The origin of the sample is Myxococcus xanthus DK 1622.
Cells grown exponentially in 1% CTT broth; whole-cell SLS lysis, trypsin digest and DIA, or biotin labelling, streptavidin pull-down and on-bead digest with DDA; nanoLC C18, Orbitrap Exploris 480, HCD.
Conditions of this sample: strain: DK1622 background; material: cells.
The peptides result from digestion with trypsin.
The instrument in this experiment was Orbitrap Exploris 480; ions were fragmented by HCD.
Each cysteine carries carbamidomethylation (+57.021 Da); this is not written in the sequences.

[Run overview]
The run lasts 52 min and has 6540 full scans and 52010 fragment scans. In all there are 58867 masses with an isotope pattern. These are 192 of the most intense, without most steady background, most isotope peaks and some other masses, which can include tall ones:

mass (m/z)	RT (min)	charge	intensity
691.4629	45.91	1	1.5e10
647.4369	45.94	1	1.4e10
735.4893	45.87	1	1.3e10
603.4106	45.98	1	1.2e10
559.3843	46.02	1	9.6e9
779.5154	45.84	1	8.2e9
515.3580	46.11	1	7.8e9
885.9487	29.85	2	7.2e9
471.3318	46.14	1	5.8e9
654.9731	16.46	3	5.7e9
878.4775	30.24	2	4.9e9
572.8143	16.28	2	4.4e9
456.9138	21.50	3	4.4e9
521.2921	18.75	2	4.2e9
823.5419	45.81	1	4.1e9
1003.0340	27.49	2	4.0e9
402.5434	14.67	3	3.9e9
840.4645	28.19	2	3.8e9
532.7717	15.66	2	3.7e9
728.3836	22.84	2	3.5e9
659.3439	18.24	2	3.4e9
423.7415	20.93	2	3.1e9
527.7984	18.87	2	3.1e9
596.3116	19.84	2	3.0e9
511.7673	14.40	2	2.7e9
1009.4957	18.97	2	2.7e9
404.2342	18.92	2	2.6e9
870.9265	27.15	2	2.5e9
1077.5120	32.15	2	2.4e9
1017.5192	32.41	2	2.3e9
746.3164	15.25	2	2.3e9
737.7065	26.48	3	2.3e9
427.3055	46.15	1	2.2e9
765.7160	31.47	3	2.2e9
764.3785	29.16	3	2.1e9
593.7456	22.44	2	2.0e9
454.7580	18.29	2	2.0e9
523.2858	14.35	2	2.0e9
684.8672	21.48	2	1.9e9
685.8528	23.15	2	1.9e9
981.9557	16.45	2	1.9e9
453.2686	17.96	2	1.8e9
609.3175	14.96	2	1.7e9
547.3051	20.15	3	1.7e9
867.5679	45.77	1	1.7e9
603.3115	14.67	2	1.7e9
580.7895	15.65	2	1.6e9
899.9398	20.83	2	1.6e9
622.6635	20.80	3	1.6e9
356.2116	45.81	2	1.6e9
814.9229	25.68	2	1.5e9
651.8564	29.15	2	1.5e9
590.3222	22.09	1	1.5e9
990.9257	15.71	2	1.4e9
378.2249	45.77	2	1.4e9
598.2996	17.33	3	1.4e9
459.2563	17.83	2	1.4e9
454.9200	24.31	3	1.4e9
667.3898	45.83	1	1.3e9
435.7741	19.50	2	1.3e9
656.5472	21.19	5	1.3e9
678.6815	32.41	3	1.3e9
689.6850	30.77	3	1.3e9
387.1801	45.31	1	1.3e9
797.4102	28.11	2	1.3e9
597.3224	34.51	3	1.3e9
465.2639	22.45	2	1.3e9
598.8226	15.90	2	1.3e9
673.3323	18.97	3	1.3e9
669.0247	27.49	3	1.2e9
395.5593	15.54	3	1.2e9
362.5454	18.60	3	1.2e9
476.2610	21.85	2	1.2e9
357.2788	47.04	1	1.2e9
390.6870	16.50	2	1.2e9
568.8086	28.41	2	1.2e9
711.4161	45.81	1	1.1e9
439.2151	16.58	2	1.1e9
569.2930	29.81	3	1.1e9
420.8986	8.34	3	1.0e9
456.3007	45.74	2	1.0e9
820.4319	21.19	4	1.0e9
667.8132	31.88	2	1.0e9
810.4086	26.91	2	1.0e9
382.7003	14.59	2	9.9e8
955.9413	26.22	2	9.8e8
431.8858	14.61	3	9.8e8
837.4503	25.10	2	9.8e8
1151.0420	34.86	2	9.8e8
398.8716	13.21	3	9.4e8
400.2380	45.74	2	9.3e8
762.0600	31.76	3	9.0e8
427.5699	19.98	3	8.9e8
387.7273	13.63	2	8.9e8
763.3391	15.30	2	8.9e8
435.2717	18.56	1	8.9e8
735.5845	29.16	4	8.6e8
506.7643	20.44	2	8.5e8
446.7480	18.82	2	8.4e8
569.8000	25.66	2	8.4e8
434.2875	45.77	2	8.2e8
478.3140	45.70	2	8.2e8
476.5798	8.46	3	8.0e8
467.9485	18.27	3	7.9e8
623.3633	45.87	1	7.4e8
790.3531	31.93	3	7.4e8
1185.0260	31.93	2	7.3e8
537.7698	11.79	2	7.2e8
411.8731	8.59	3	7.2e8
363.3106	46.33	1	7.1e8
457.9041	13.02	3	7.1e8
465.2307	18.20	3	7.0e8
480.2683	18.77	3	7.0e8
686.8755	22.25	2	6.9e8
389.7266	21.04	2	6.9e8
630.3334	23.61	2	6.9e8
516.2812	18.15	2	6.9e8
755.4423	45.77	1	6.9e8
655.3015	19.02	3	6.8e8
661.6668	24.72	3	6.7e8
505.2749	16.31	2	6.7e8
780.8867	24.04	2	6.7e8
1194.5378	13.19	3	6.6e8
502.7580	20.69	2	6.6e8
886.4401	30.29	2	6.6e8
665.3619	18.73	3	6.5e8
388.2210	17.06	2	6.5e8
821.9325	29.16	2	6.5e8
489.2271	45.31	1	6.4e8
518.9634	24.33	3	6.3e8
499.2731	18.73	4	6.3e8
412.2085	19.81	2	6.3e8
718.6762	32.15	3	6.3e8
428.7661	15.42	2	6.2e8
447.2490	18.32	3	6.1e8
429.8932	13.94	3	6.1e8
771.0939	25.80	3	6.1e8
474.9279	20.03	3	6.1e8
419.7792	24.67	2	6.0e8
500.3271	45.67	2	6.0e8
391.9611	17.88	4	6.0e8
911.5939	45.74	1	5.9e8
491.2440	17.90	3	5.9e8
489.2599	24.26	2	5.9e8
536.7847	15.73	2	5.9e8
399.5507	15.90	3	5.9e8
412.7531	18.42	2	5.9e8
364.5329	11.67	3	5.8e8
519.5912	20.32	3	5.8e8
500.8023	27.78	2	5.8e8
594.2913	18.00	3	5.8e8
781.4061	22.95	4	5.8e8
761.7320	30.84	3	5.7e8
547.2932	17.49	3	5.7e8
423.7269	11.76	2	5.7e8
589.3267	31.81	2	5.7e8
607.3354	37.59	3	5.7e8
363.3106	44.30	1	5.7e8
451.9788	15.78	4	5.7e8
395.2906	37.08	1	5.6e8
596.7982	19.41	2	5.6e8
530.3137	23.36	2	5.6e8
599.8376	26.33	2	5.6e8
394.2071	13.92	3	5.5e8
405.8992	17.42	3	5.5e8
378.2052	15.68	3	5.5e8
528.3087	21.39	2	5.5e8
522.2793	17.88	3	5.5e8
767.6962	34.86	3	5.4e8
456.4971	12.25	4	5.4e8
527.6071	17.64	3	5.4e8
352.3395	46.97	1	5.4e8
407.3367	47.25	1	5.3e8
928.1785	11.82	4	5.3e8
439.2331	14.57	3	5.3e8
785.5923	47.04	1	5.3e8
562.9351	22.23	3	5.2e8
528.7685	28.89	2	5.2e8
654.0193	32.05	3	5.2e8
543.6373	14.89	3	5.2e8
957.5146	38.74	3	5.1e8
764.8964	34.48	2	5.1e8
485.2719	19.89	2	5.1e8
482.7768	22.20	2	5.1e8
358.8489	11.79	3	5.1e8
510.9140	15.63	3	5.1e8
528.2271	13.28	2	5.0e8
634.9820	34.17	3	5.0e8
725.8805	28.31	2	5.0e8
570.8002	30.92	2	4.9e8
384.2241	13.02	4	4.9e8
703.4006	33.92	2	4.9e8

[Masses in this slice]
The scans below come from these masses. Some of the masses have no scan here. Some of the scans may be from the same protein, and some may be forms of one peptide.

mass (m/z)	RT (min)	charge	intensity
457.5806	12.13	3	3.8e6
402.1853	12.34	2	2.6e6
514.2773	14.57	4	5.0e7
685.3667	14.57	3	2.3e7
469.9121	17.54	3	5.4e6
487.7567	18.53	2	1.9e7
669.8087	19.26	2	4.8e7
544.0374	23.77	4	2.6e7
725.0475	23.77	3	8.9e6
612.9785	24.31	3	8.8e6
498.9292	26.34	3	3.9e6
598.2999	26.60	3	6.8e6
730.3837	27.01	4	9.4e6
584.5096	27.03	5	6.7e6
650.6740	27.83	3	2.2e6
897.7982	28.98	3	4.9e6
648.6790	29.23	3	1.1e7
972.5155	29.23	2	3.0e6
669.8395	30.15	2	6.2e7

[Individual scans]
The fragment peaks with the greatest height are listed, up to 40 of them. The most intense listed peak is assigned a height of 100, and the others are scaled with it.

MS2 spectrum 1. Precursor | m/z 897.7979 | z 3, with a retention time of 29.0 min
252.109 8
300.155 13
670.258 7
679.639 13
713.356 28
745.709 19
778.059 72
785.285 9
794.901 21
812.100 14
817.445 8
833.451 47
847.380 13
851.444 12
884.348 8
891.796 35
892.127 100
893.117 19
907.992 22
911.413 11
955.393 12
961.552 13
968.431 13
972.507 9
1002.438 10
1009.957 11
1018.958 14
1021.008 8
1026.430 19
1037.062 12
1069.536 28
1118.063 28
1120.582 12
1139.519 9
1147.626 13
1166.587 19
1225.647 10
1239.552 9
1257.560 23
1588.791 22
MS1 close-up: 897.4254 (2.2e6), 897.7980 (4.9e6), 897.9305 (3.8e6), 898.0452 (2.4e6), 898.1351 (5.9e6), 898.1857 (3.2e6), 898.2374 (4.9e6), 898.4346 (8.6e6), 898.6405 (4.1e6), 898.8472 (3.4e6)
Peak identities: y(8) (833.451); y(9) (961.552); y(10) (1147.626); y(17)²⁺ (907.992); y(18)²⁺ (972.507); y(22)³⁺ (812.100); precursor-H2O³⁺ (891.796); precursor-NH3³⁺ (892.127)
Peptide matches:
- QESQFKEPSALEGLWKPYQGGALK (60%)
Protein: oxoglutarate dehydrogenase (succinyl-transferring) (sucA, Q1CZK3), if the peptide is right
Probable co-eluting peptide: ALDINQLAAVDGYDCR (2+), giving b(3) (300.155); y(5) (670.258); y(6) (785.285); y(8) (955.393); y(9) (1026.430); y(10) (1139.519)

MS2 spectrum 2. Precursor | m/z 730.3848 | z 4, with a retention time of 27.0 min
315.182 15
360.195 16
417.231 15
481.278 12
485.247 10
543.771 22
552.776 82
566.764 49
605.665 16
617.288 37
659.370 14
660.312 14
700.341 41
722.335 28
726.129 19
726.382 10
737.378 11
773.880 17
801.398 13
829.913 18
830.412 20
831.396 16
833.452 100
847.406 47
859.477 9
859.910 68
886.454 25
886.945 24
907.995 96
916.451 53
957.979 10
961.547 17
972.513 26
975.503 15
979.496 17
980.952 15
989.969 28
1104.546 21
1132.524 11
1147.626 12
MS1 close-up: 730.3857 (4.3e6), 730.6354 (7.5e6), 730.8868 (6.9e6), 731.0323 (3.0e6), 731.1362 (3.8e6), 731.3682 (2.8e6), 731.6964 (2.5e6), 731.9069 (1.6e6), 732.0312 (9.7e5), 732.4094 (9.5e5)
Peak identities: y(8) (833.452); y(8)²⁺ (417.231); y(9) (961.547); y(9)²⁺ (481.278); y(10) (1147.626); y(12)²⁺ (659.370); y(17)²⁺ (907.995); y(17)³⁺ (605.665); y(18)²⁺ (972.513); b(4) (485.247); b(6) (700.341); b(7) (847.406); b(8) (975.503); b(9) (1104.546); b(9)²⁺ (552.776); b(14)²⁺ (801.398); b(15)²⁺ (829.913); b(16)²⁺ (886.454); b(17)²⁺ (979.496); b(9)-H2O²⁺ (543.771); precursor-NH3⁴⁺ (726.129); int. WK (315.182); precursor-NH3⁴⁺+i (726.382); b(15)²⁺+i (830.412)
Peptide matches:
- ARQESQFKEPSALEGLWKPYQGGALK (90%)
Protein: oxoglutarate dehydrogenase (succinyl-transferring) (sucA, Q1CZK3)

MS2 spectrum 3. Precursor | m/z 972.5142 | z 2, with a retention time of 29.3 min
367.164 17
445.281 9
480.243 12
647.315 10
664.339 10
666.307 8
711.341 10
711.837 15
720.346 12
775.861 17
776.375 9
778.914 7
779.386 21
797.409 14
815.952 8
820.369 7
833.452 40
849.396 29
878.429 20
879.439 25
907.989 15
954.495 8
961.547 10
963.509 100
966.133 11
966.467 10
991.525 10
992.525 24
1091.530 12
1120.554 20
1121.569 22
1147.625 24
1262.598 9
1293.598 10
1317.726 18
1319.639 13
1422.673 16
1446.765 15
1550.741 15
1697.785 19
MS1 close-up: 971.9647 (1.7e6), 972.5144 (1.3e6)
Compared with scan 2, this peptide measures about 974.50 Da lighter. Recurring here: scan 2's y(8), y(9), y(10) and y(17)²⁺.
Peak identities: y(5) (445.281); y(8) (833.452); y(9) (961.547); y(10) (1147.625); y(12) (1317.726); y(13) (1446.765); y(15)²⁺ (815.952); y(17)²⁺ (907.989); b(8) (797.409); b(4)-H2O (367.164); b(5)-H2O (480.243); b(7)-H2O (666.307); b(8)-H2O (779.386); precursor-H2O²⁺ (963.509)
Peptide matches:
- EPSALEGLWKPYQGGALK (90%)
Protein: oxoglutarate dehydrogenase (succinyl-transferring) (sucA, Q1CZK3)

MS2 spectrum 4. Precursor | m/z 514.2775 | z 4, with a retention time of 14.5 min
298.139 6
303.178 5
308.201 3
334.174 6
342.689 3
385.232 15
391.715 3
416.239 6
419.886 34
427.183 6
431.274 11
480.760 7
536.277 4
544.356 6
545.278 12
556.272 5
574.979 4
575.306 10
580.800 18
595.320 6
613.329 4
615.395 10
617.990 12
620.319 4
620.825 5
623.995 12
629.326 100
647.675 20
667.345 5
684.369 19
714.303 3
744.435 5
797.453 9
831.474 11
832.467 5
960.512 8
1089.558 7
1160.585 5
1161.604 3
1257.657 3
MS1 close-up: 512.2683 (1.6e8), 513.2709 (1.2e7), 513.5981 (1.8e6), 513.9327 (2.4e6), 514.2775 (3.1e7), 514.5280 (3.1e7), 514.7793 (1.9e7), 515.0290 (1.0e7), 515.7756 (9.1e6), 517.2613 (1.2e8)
Peak identities: y(2) (303.178); y(3) (431.274); y(4) (544.356); y(5) (615.395); y(5)²⁺ (308.201); y(6) (744.435); y(7) (831.474); y(7)²⁺ (416.239); y(8) (960.512); y(8)²⁺ (480.760); y(9) (1089.558); y(9)²⁺ (545.278); y(10) (1160.585); y(10)²⁺ (580.800); y(11) (1257.657); y(11)²⁺ (629.326); y(11)³⁺ (419.886); y(16)³⁺ (623.995); y(17)³⁺ (647.675); b(5) (556.272); b(6) (684.369); b(6)²⁺ (342.689); b(7) (797.453); y(9)-H2O²⁺ (536.277); y(11)-H2O²⁺ (620.319); b(6)-NH3 (667.345); b(6)-NH3²⁺ (334.174); int. PAE (298.139); int. PAEE (427.183); y(11)-H2O²⁺+i (620.825)
Peptide matches:
- LAEQNKIPAEESEAIKQR (99%)
Protein: oxoglutarate dehydrogenase (succinyl-transferring) (sucA, Q1CZK3)

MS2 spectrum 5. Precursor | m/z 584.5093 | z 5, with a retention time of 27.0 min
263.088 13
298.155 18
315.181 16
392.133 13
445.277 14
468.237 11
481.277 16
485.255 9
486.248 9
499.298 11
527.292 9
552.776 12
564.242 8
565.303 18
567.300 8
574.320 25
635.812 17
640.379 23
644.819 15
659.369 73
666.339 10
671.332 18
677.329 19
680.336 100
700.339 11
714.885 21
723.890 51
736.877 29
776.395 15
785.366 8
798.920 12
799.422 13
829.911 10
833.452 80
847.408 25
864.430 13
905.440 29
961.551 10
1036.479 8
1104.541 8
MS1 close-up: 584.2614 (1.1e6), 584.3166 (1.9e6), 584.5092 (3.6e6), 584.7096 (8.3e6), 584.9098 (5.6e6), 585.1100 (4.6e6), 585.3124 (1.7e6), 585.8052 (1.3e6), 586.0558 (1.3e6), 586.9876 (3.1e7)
The same neutral mass as scan 2, in a different charge state and at about the same time. The peaks in common include scan 2's b(7), b(9), b(9)²⁺, b(15)²⁺, y(8), y(9), y(9)²⁺ and y(12)²⁺.
Peak identities: y(5) (445.277); y(8) (833.452); y(9) (961.551); y(9)²⁺ (481.277); y(10)²⁺ (574.320); y(12)²⁺ (659.369); y(13)²⁺ (723.890); b(6) (700.339); b(7) (847.408); b(9) (1104.541); b(9)²⁺ (552.776); b(11)²⁺ (644.819); b(12)²⁺ (680.336); b(13)²⁺ (736.877); b(15)²⁺ (829.911); y(13)-H2O²⁺ (714.885); b(11)-H2O²⁺ (635.812); b(12)-H2O²⁺ (671.332); int. WK (315.181)
Peptide matches:
- ARQESQFKEPSALEGLWKPYQGGALK (99%)
Protein: oxoglutarate dehydrogenase (succinyl-transferring) (sucA, Q1CZK3)
Probable co-eluting peptide: MMEVLEEMR (2+), giving b(2) (263.088); b(3) (392.133); y(4) (564.242); y(5) (677.329); y(6) (776.395); y(7) (905.440); y(8) (1036.479)

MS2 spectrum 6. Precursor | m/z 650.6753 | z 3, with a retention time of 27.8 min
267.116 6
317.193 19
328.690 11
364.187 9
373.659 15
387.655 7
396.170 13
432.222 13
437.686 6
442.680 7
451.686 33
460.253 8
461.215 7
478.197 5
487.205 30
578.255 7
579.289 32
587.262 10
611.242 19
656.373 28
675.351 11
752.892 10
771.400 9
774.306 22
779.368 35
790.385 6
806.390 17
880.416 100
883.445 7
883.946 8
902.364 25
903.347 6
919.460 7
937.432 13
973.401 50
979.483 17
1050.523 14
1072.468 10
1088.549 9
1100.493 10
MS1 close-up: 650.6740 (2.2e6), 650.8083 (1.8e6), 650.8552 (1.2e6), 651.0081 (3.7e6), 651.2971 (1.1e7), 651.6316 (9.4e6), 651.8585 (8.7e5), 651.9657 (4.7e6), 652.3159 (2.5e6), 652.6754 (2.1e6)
Peak identities: y(4) (460.253); y(6) (656.373); y(6)²⁺ (328.690); y(7) (771.400); y(14)²⁺ (752.892); y(16)²⁺ (883.445); b(8)-NH3²⁺ (432.222); y(16)²⁺+i (883.946)
Peptide matches:
- LAFNPSHLEAVDPVVEGR (85%)
Protein: oxoglutarate dehydrogenase (succinyl-transferring) (sucA, Q1CZK3)

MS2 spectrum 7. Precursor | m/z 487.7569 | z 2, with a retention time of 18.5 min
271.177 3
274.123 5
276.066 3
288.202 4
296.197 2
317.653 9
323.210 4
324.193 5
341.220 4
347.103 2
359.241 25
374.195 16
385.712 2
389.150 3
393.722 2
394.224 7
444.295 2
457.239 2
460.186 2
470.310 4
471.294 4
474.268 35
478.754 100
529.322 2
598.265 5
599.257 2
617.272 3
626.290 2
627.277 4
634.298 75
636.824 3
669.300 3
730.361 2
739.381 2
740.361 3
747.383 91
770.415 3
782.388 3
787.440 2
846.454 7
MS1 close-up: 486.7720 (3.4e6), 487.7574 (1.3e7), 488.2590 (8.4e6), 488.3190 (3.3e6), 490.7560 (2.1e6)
Peak identities: y(2) (288.202); y(3) (359.241); y(4) (474.268); y(5) (634.298); y(5)²⁺ (317.653); y(6) (747.383); y(6)²⁺ (374.195); y(7) (846.454); b(3) (341.220); y(2)-NH3 (271.177); y(4)-NH3 (457.239); y(5)-NH3 (617.272); y(6)-NH3 (730.361); b(3)-H2O (323.210); b(3)-NH3 (324.193); b(5)-H2O (598.265); b(6)-H2O (669.300); b(7)-H2O (782.388); precursor-H2O²⁺ (478.754); int. LC (274.123); int. CD (276.066); int. CDA (347.103); int. LCD (389.150); int. LCDA (460.186)
Peptide matches:
- QVLCDALR (99%)
Protein: oxoglutarate dehydrogenase (succinyl-transferring) (sucA, Q1CZK3)

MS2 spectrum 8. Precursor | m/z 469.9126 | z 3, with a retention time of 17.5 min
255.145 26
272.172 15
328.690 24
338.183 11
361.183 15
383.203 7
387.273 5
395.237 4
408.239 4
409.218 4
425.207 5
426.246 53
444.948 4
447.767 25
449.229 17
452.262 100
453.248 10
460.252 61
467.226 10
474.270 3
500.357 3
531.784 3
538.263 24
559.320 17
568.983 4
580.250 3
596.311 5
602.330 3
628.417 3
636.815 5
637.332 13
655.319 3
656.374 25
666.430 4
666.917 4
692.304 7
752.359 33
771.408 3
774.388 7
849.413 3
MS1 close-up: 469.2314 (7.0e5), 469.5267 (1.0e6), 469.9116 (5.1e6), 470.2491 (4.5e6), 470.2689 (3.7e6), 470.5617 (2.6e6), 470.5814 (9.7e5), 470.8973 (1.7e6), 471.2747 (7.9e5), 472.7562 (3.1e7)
Compared with scan 6, this peptide measures about 542.29 Da lighter. Recurring here: that scan's y(4), y(6), y(6)²⁺ and y(7).
Peak identities: y(3) (361.183); y(4) (460.252); y(5) (559.320); y(6) (656.374); y(6)²⁺ (328.690); y(7) (771.408); b(3) (338.183); b(4) (467.226); b(5) (538.263); b(6) (637.332); b(7) (752.359); b(8) (849.413); b(8)²⁺ (425.207)
Peptide matches:
- SHLEAVDPVVEGR (99%)
Protein: oxoglutarate dehydrogenase (succinyl-transferring) (sucA, Q1CZK3)

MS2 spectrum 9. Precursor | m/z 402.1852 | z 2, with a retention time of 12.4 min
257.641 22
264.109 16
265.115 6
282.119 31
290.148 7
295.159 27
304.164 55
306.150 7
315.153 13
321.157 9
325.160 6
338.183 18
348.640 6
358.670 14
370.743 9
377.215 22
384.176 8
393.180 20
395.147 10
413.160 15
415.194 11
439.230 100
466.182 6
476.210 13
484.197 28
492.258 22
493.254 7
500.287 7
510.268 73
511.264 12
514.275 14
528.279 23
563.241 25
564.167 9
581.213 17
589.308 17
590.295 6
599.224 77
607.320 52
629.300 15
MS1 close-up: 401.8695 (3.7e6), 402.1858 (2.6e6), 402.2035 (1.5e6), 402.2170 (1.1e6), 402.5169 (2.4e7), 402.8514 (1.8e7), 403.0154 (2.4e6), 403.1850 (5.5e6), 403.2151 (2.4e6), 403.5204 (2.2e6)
Peak identities: y(3) (377.215); y(4) (514.275); y(4)²⁺ (257.641); y(5) (629.300); y(5)²⁺ (315.153); y(6)²⁺ (358.670); y(5)-H2O²⁺ (306.150); precursor-H2O²⁺ (393.180)
Peptide matches:
- SSDHTTR (95%)
Protein: oxoglutarate dehydrogenase (succinyl-transferring) (sucA, Q1CZK3)

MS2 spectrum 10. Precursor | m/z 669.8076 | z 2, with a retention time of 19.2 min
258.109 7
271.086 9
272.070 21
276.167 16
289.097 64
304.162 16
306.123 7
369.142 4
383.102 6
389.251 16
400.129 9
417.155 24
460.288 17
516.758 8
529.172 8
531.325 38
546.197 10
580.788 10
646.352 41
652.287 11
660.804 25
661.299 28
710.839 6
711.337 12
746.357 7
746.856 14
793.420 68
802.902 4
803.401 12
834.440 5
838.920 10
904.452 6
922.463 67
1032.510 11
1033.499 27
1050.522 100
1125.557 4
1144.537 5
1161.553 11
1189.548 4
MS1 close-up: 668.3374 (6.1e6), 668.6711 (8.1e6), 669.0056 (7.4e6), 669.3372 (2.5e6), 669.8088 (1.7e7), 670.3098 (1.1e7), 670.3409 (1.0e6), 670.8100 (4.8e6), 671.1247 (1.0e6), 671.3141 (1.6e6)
Peak identities: y(2) (276.167); y(3) (389.251); y(4) (460.288); y(5) (531.325); y(6) (646.352); y(7) (793.420); y(8) (922.463); y(9) (1050.522); b(2) (289.097); b(3) (417.155); b(4) (546.197); y(8)-H2O (904.452); y(9)-H2O (1032.510); y(9)-NH3 (1033.499); y(9)-H2O²⁺ (516.758); y(10)-NH3 (1161.553); y(10)-H2O²⁺ (580.788); b(2)-H2O (271.086); b(2)-NH3 (272.070); b(3)-NH3 (400.129); b(4)-NH3 (529.172); precursor-H2O²⁺ (660.804); precursor-NH3²⁺ (661.299); int. QE (258.109)
Peptide matches:
- CQQEFDAALTR (99%)
Protein: oxoglutarate dehydrogenase (succinyl-transferring) (sucA, Q1CZK3)

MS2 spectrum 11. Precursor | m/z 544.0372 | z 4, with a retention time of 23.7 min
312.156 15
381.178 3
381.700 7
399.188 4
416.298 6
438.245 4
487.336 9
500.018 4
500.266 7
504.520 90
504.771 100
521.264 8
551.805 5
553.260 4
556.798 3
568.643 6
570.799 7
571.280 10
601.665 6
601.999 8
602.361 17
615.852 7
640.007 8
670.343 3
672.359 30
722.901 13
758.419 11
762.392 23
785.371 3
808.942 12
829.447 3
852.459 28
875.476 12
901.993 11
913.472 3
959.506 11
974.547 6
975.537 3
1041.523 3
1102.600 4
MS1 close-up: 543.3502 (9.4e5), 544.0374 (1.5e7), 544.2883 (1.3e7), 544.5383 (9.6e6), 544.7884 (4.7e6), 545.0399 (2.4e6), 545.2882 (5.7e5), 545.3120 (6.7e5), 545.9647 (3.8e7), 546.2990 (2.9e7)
Peak identities: y(3) (416.298); y(4) (487.336); y(5) (602.361); y(6) (762.392); y(6)²⁺ (381.700); y(7) (875.476); y(7)²⁺ (438.245); y(8) (974.547); y(9) (1102.600); y(9)²⁺ (551.805); y(10)²⁺ (615.852); y(12)²⁺ (722.901); y(13)²⁺ (758.419); y(14)²⁺ (808.942); y(15)²⁺ (852.459); y(15)³⁺ (568.643); y(16)²⁺ (901.993); y(16)³⁺ (601.665); y(17)²⁺ (959.506); y(17)³⁺ (640.007); y(18)³⁺ (672.359); y(18)⁴⁺ (504.520); int. PDV (312.156); int. PDVS (399.188); y(18)⁴⁺+i (504.771); y(16)³⁺+i (601.999)
Peptide matches:
- SAPDVSTAVDKQVLCDALRK (99%)
Protein: oxoglutarate dehydrogenase (succinyl-transferring) (sucA, Q1CZK3)

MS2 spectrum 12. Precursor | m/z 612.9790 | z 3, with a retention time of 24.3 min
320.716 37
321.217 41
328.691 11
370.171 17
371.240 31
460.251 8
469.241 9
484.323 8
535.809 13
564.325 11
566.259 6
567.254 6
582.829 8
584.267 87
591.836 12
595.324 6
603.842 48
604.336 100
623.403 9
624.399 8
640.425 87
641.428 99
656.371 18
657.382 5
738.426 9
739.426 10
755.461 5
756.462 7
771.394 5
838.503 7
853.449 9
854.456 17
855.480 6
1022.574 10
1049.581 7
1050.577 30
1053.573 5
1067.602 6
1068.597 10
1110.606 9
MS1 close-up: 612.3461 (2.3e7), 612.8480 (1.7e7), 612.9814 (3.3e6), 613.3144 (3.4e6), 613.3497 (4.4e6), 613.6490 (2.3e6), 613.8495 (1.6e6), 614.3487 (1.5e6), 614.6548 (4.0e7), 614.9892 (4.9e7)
Relative to scan 6, the neutral mass is about 113.09 Da lighter. Recurring here: scan 6's y(4), y(6), y(6)²⁺ and y(7).
Peak identities: y(4) (460.251); y(6) (656.371); y(6)²⁺ (328.691); y(7) (771.394); y(8)-NH3 (853.449)
Peptide matches:
- AFNPSHLEAVDPVVEGR (55%)
Protein: oxoglutarate dehydrogenase (succinyl-transferring) (sucA, Q1CZK3), if the peptide is right

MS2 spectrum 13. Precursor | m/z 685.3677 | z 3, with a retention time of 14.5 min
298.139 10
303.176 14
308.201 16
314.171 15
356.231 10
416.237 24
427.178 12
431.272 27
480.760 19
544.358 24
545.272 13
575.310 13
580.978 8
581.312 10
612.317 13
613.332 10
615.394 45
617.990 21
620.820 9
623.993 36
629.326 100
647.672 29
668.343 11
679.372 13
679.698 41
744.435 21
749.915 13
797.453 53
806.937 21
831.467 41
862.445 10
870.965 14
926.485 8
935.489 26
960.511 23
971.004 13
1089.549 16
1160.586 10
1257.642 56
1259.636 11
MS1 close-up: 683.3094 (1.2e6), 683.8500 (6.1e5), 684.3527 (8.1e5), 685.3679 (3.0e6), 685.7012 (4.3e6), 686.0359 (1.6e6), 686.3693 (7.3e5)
Same neutral mass as scan 4, at another charge and at about the same time. The peaks in common include scan 4's y(8), y(8)²⁺, y(9), y(10), y(11), y(11)²⁺, y(16)³⁺ and y(17)³⁺.
Peak identities: y(2) (303.176); y(3) (431.272); y(4) (544.358); y(5) (615.394); y(5)²⁺ (308.201); y(6) (744.435); y(7) (831.467); y(7)²⁺ (416.237); y(8) (960.511); y(8)²⁺ (480.760); y(9) (1089.549); y(10) (1160.586); y(11) (1257.642); y(11)²⁺ (629.326); y(13)²⁺ (749.915); y(14)²⁺ (806.937); y(15)²⁺ (870.965); y(15)³⁺ (580.978); y(16)²⁺ (935.489); y(16)³⁺ (623.993); y(17)²⁺ (971.004); y(17)³⁺ (647.672); b(3) (314.171); b(7) (797.453); b(11)²⁺ (612.317); y(15)-NH3²⁺ (862.445); y(16)-H2O²⁺ (926.485); precursor-NH3³⁺ (679.698); int. PAE (298.139); int. NKI (356.231); y(15)³⁺+i (581.312)
Peptide matches:
- LAEQNKIPAEESEAIKQR (99%)
Protein: oxoglutarate dehydrogenase (succinyl-transferring) (sucA, Q1CZK3)

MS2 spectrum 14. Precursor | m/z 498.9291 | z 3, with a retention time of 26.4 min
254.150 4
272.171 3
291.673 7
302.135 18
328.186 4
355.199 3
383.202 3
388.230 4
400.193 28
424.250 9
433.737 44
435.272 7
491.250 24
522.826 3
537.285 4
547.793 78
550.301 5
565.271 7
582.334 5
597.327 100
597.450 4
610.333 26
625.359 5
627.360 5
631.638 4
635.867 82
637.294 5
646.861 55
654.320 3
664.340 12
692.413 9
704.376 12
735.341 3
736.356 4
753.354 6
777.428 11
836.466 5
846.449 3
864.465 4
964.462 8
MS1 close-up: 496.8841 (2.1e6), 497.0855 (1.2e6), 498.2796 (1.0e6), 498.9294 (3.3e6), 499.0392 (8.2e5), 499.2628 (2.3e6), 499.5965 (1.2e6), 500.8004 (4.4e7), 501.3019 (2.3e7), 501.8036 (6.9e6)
Peak identities: y(4) (654.320); y(6)²⁺ (433.737); y(7)²⁺ (491.250); y(8)²⁺ (547.793); y(9)²⁺ (597.327); y(10)²⁺ (646.861); y(11)²⁺ (704.376); b(3) (302.135); y(4)-NH3 (637.294); y(5)-NH3 (736.356); y(7)-NH3 (964.462); int. VID (328.186)
Peptide matches:
- SDVVIDLVCYRR (99%)
Protein: oxoglutarate dehydrogenase (succinyl-transferring) (sucA, Q1CZK3)
Probable co-eluting peptide: DRQPLIPERPIKDIFR (4+), giving b(3) (400.193); y(3) (435.272); y(4) (550.301); b(5) (610.333)

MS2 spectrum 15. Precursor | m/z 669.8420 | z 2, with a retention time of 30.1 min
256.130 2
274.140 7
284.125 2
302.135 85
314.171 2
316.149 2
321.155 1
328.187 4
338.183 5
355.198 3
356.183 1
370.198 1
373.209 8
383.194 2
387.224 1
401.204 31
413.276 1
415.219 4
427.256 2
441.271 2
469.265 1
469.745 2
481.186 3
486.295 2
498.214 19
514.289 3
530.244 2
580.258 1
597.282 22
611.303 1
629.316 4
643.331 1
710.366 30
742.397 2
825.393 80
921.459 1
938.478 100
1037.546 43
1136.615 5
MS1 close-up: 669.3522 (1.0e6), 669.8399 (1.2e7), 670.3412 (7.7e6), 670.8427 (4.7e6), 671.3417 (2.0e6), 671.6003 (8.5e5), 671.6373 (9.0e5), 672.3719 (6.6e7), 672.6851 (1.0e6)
Against scan 14, the neutral mass is about 156.10 Da lighter. The peaks in common include that scan's b(3). Shifted by that mass, divided by the ion's charge: scan 14's y(4) to 498.214 (y(3) here), y(8)²⁺ to 469.745 (y(7)²⁺ here).
Peak identities: y(2) (338.183); y(3) (498.214); y(4) (597.282); y(5) (710.366); y(6) (825.393); y(7) (938.478); y(7)²⁺ (469.745); y(8) (1037.546); y(9) (1136.615); b(3) (302.135); b(4) (401.204); b(5) (514.289); b(6) (629.316); b(7) (742.397); y(2)-NH3 (321.155); y(3)-NH3 (481.186); y(4)-NH3 (580.258); y(7)-NH3 (921.459); b(3)-H2O (284.125); b(4)-H2O (383.194); b(6)-H2O (611.303); a(3) (274.140); a(4) (373.209); a(5) (486.295); int. DVV (314.171); int. VID (328.187); int. DVVI (427.256); int. VIDL (441.271)
Peptide matches:
- SDVVIDLVCYR (99%)
Protein: oxoglutarate dehydrogenase (succinyl-transferring) (sucA, Q1CZK3)

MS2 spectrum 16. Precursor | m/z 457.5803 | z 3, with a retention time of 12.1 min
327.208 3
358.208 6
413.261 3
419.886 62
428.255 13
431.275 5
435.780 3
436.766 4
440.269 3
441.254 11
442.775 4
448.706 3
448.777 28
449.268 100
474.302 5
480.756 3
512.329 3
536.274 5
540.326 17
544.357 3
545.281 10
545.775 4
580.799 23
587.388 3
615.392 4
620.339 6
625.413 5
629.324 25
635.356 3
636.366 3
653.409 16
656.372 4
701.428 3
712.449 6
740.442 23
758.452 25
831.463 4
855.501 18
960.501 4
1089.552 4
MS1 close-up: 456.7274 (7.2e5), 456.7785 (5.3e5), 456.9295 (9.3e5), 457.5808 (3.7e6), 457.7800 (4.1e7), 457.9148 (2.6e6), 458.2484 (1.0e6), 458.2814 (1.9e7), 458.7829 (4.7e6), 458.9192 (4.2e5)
Against scan 4, this peptide measures about 683.36 Da lighter. The peaks in common include scan 4's y(7), y(8), y(8)²⁺, y(9), y(9)²⁺, y(10)²⁺, y(11)²⁺ and y(11)³⁺.
Peak identities: y(3) (431.275); y(4) (544.357); y(5) (615.392); y(7) (831.463); y(8) (960.501); y(8)²⁺ (480.756); y(9) (1089.552); y(9)²⁺ (545.281); y(10)²⁺ (580.799); y(11)²⁺ (629.324); y(11)³⁺ (419.886); y(3)-H2O (413.261); y(9)-H2O²⁺ (536.274)
Peptide matches:
- IPAEESEAIKQR (99%)
Protein: oxoglutarate dehydrogenase (succinyl-transferring) (sucA, Q1CZK3)
Probable co-eluting peptide: RGNIVLSR (2+), giving b(4) (441.254); y(4) (474.302); b(5) (540.326); y(5) (587.388); b(6) (653.409); y(6) (701.428); b(7) (740.442); y(7) (758.452)

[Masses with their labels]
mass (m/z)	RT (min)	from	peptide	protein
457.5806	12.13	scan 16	IPAEESEAIKQR	sucA
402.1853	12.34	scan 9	SSDHTTR	sucA
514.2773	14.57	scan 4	LAEQNKIPAEESEAIKQR	sucA
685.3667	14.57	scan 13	LAEQNKIPAEESEAIKQR	sucA
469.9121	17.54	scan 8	SHLEAVDPVVEGR	sucA
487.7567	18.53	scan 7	QVLCDALR	sucA
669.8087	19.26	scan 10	CQQEFDAALTR	sucA
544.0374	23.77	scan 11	SAPDVSTAVDKQVLCDALRK	sucA
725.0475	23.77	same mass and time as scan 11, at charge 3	SAPDVSTAVDKQVLCDALRK	sucA
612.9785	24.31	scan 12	AFNPSHLEAVDPVVEGR (uncertain)	sucA, if the peptide is right
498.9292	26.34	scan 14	SDVVIDLVCYRR	sucA
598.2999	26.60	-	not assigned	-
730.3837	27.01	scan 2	ARQESQFKEPSALEGLWKPYQGGALK	sucA
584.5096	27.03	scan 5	ARQESQFKEPSALEGLWKPYQGGALK	sucA
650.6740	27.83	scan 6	LAFNPSHLEAVDPVVEGR	sucA
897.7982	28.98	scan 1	QESQFKEPSALEGLWKPYQGGALK (uncertain)	sucA, if the peptide is right
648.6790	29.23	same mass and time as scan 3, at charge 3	EPSALEGLWKPYQGGALK	sucA
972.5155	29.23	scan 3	EPSALEGLWKPYQGGALK	sucA
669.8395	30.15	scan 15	SDVVIDLVCYR	sucA

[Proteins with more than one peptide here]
- Scans 2, 3, 4, 5, 6, 7, 8, 9, 10, 11, 13, 14, 15 and 16: 12 peptides of oxoglutarate dehydrogenase (succinyl-transferring) (sucA, Q1CZK3). These scans cover residues 318-324, 333-350, 462-473 and 507-581 of its 963 residues. Scans 1 and 12 may belong here too.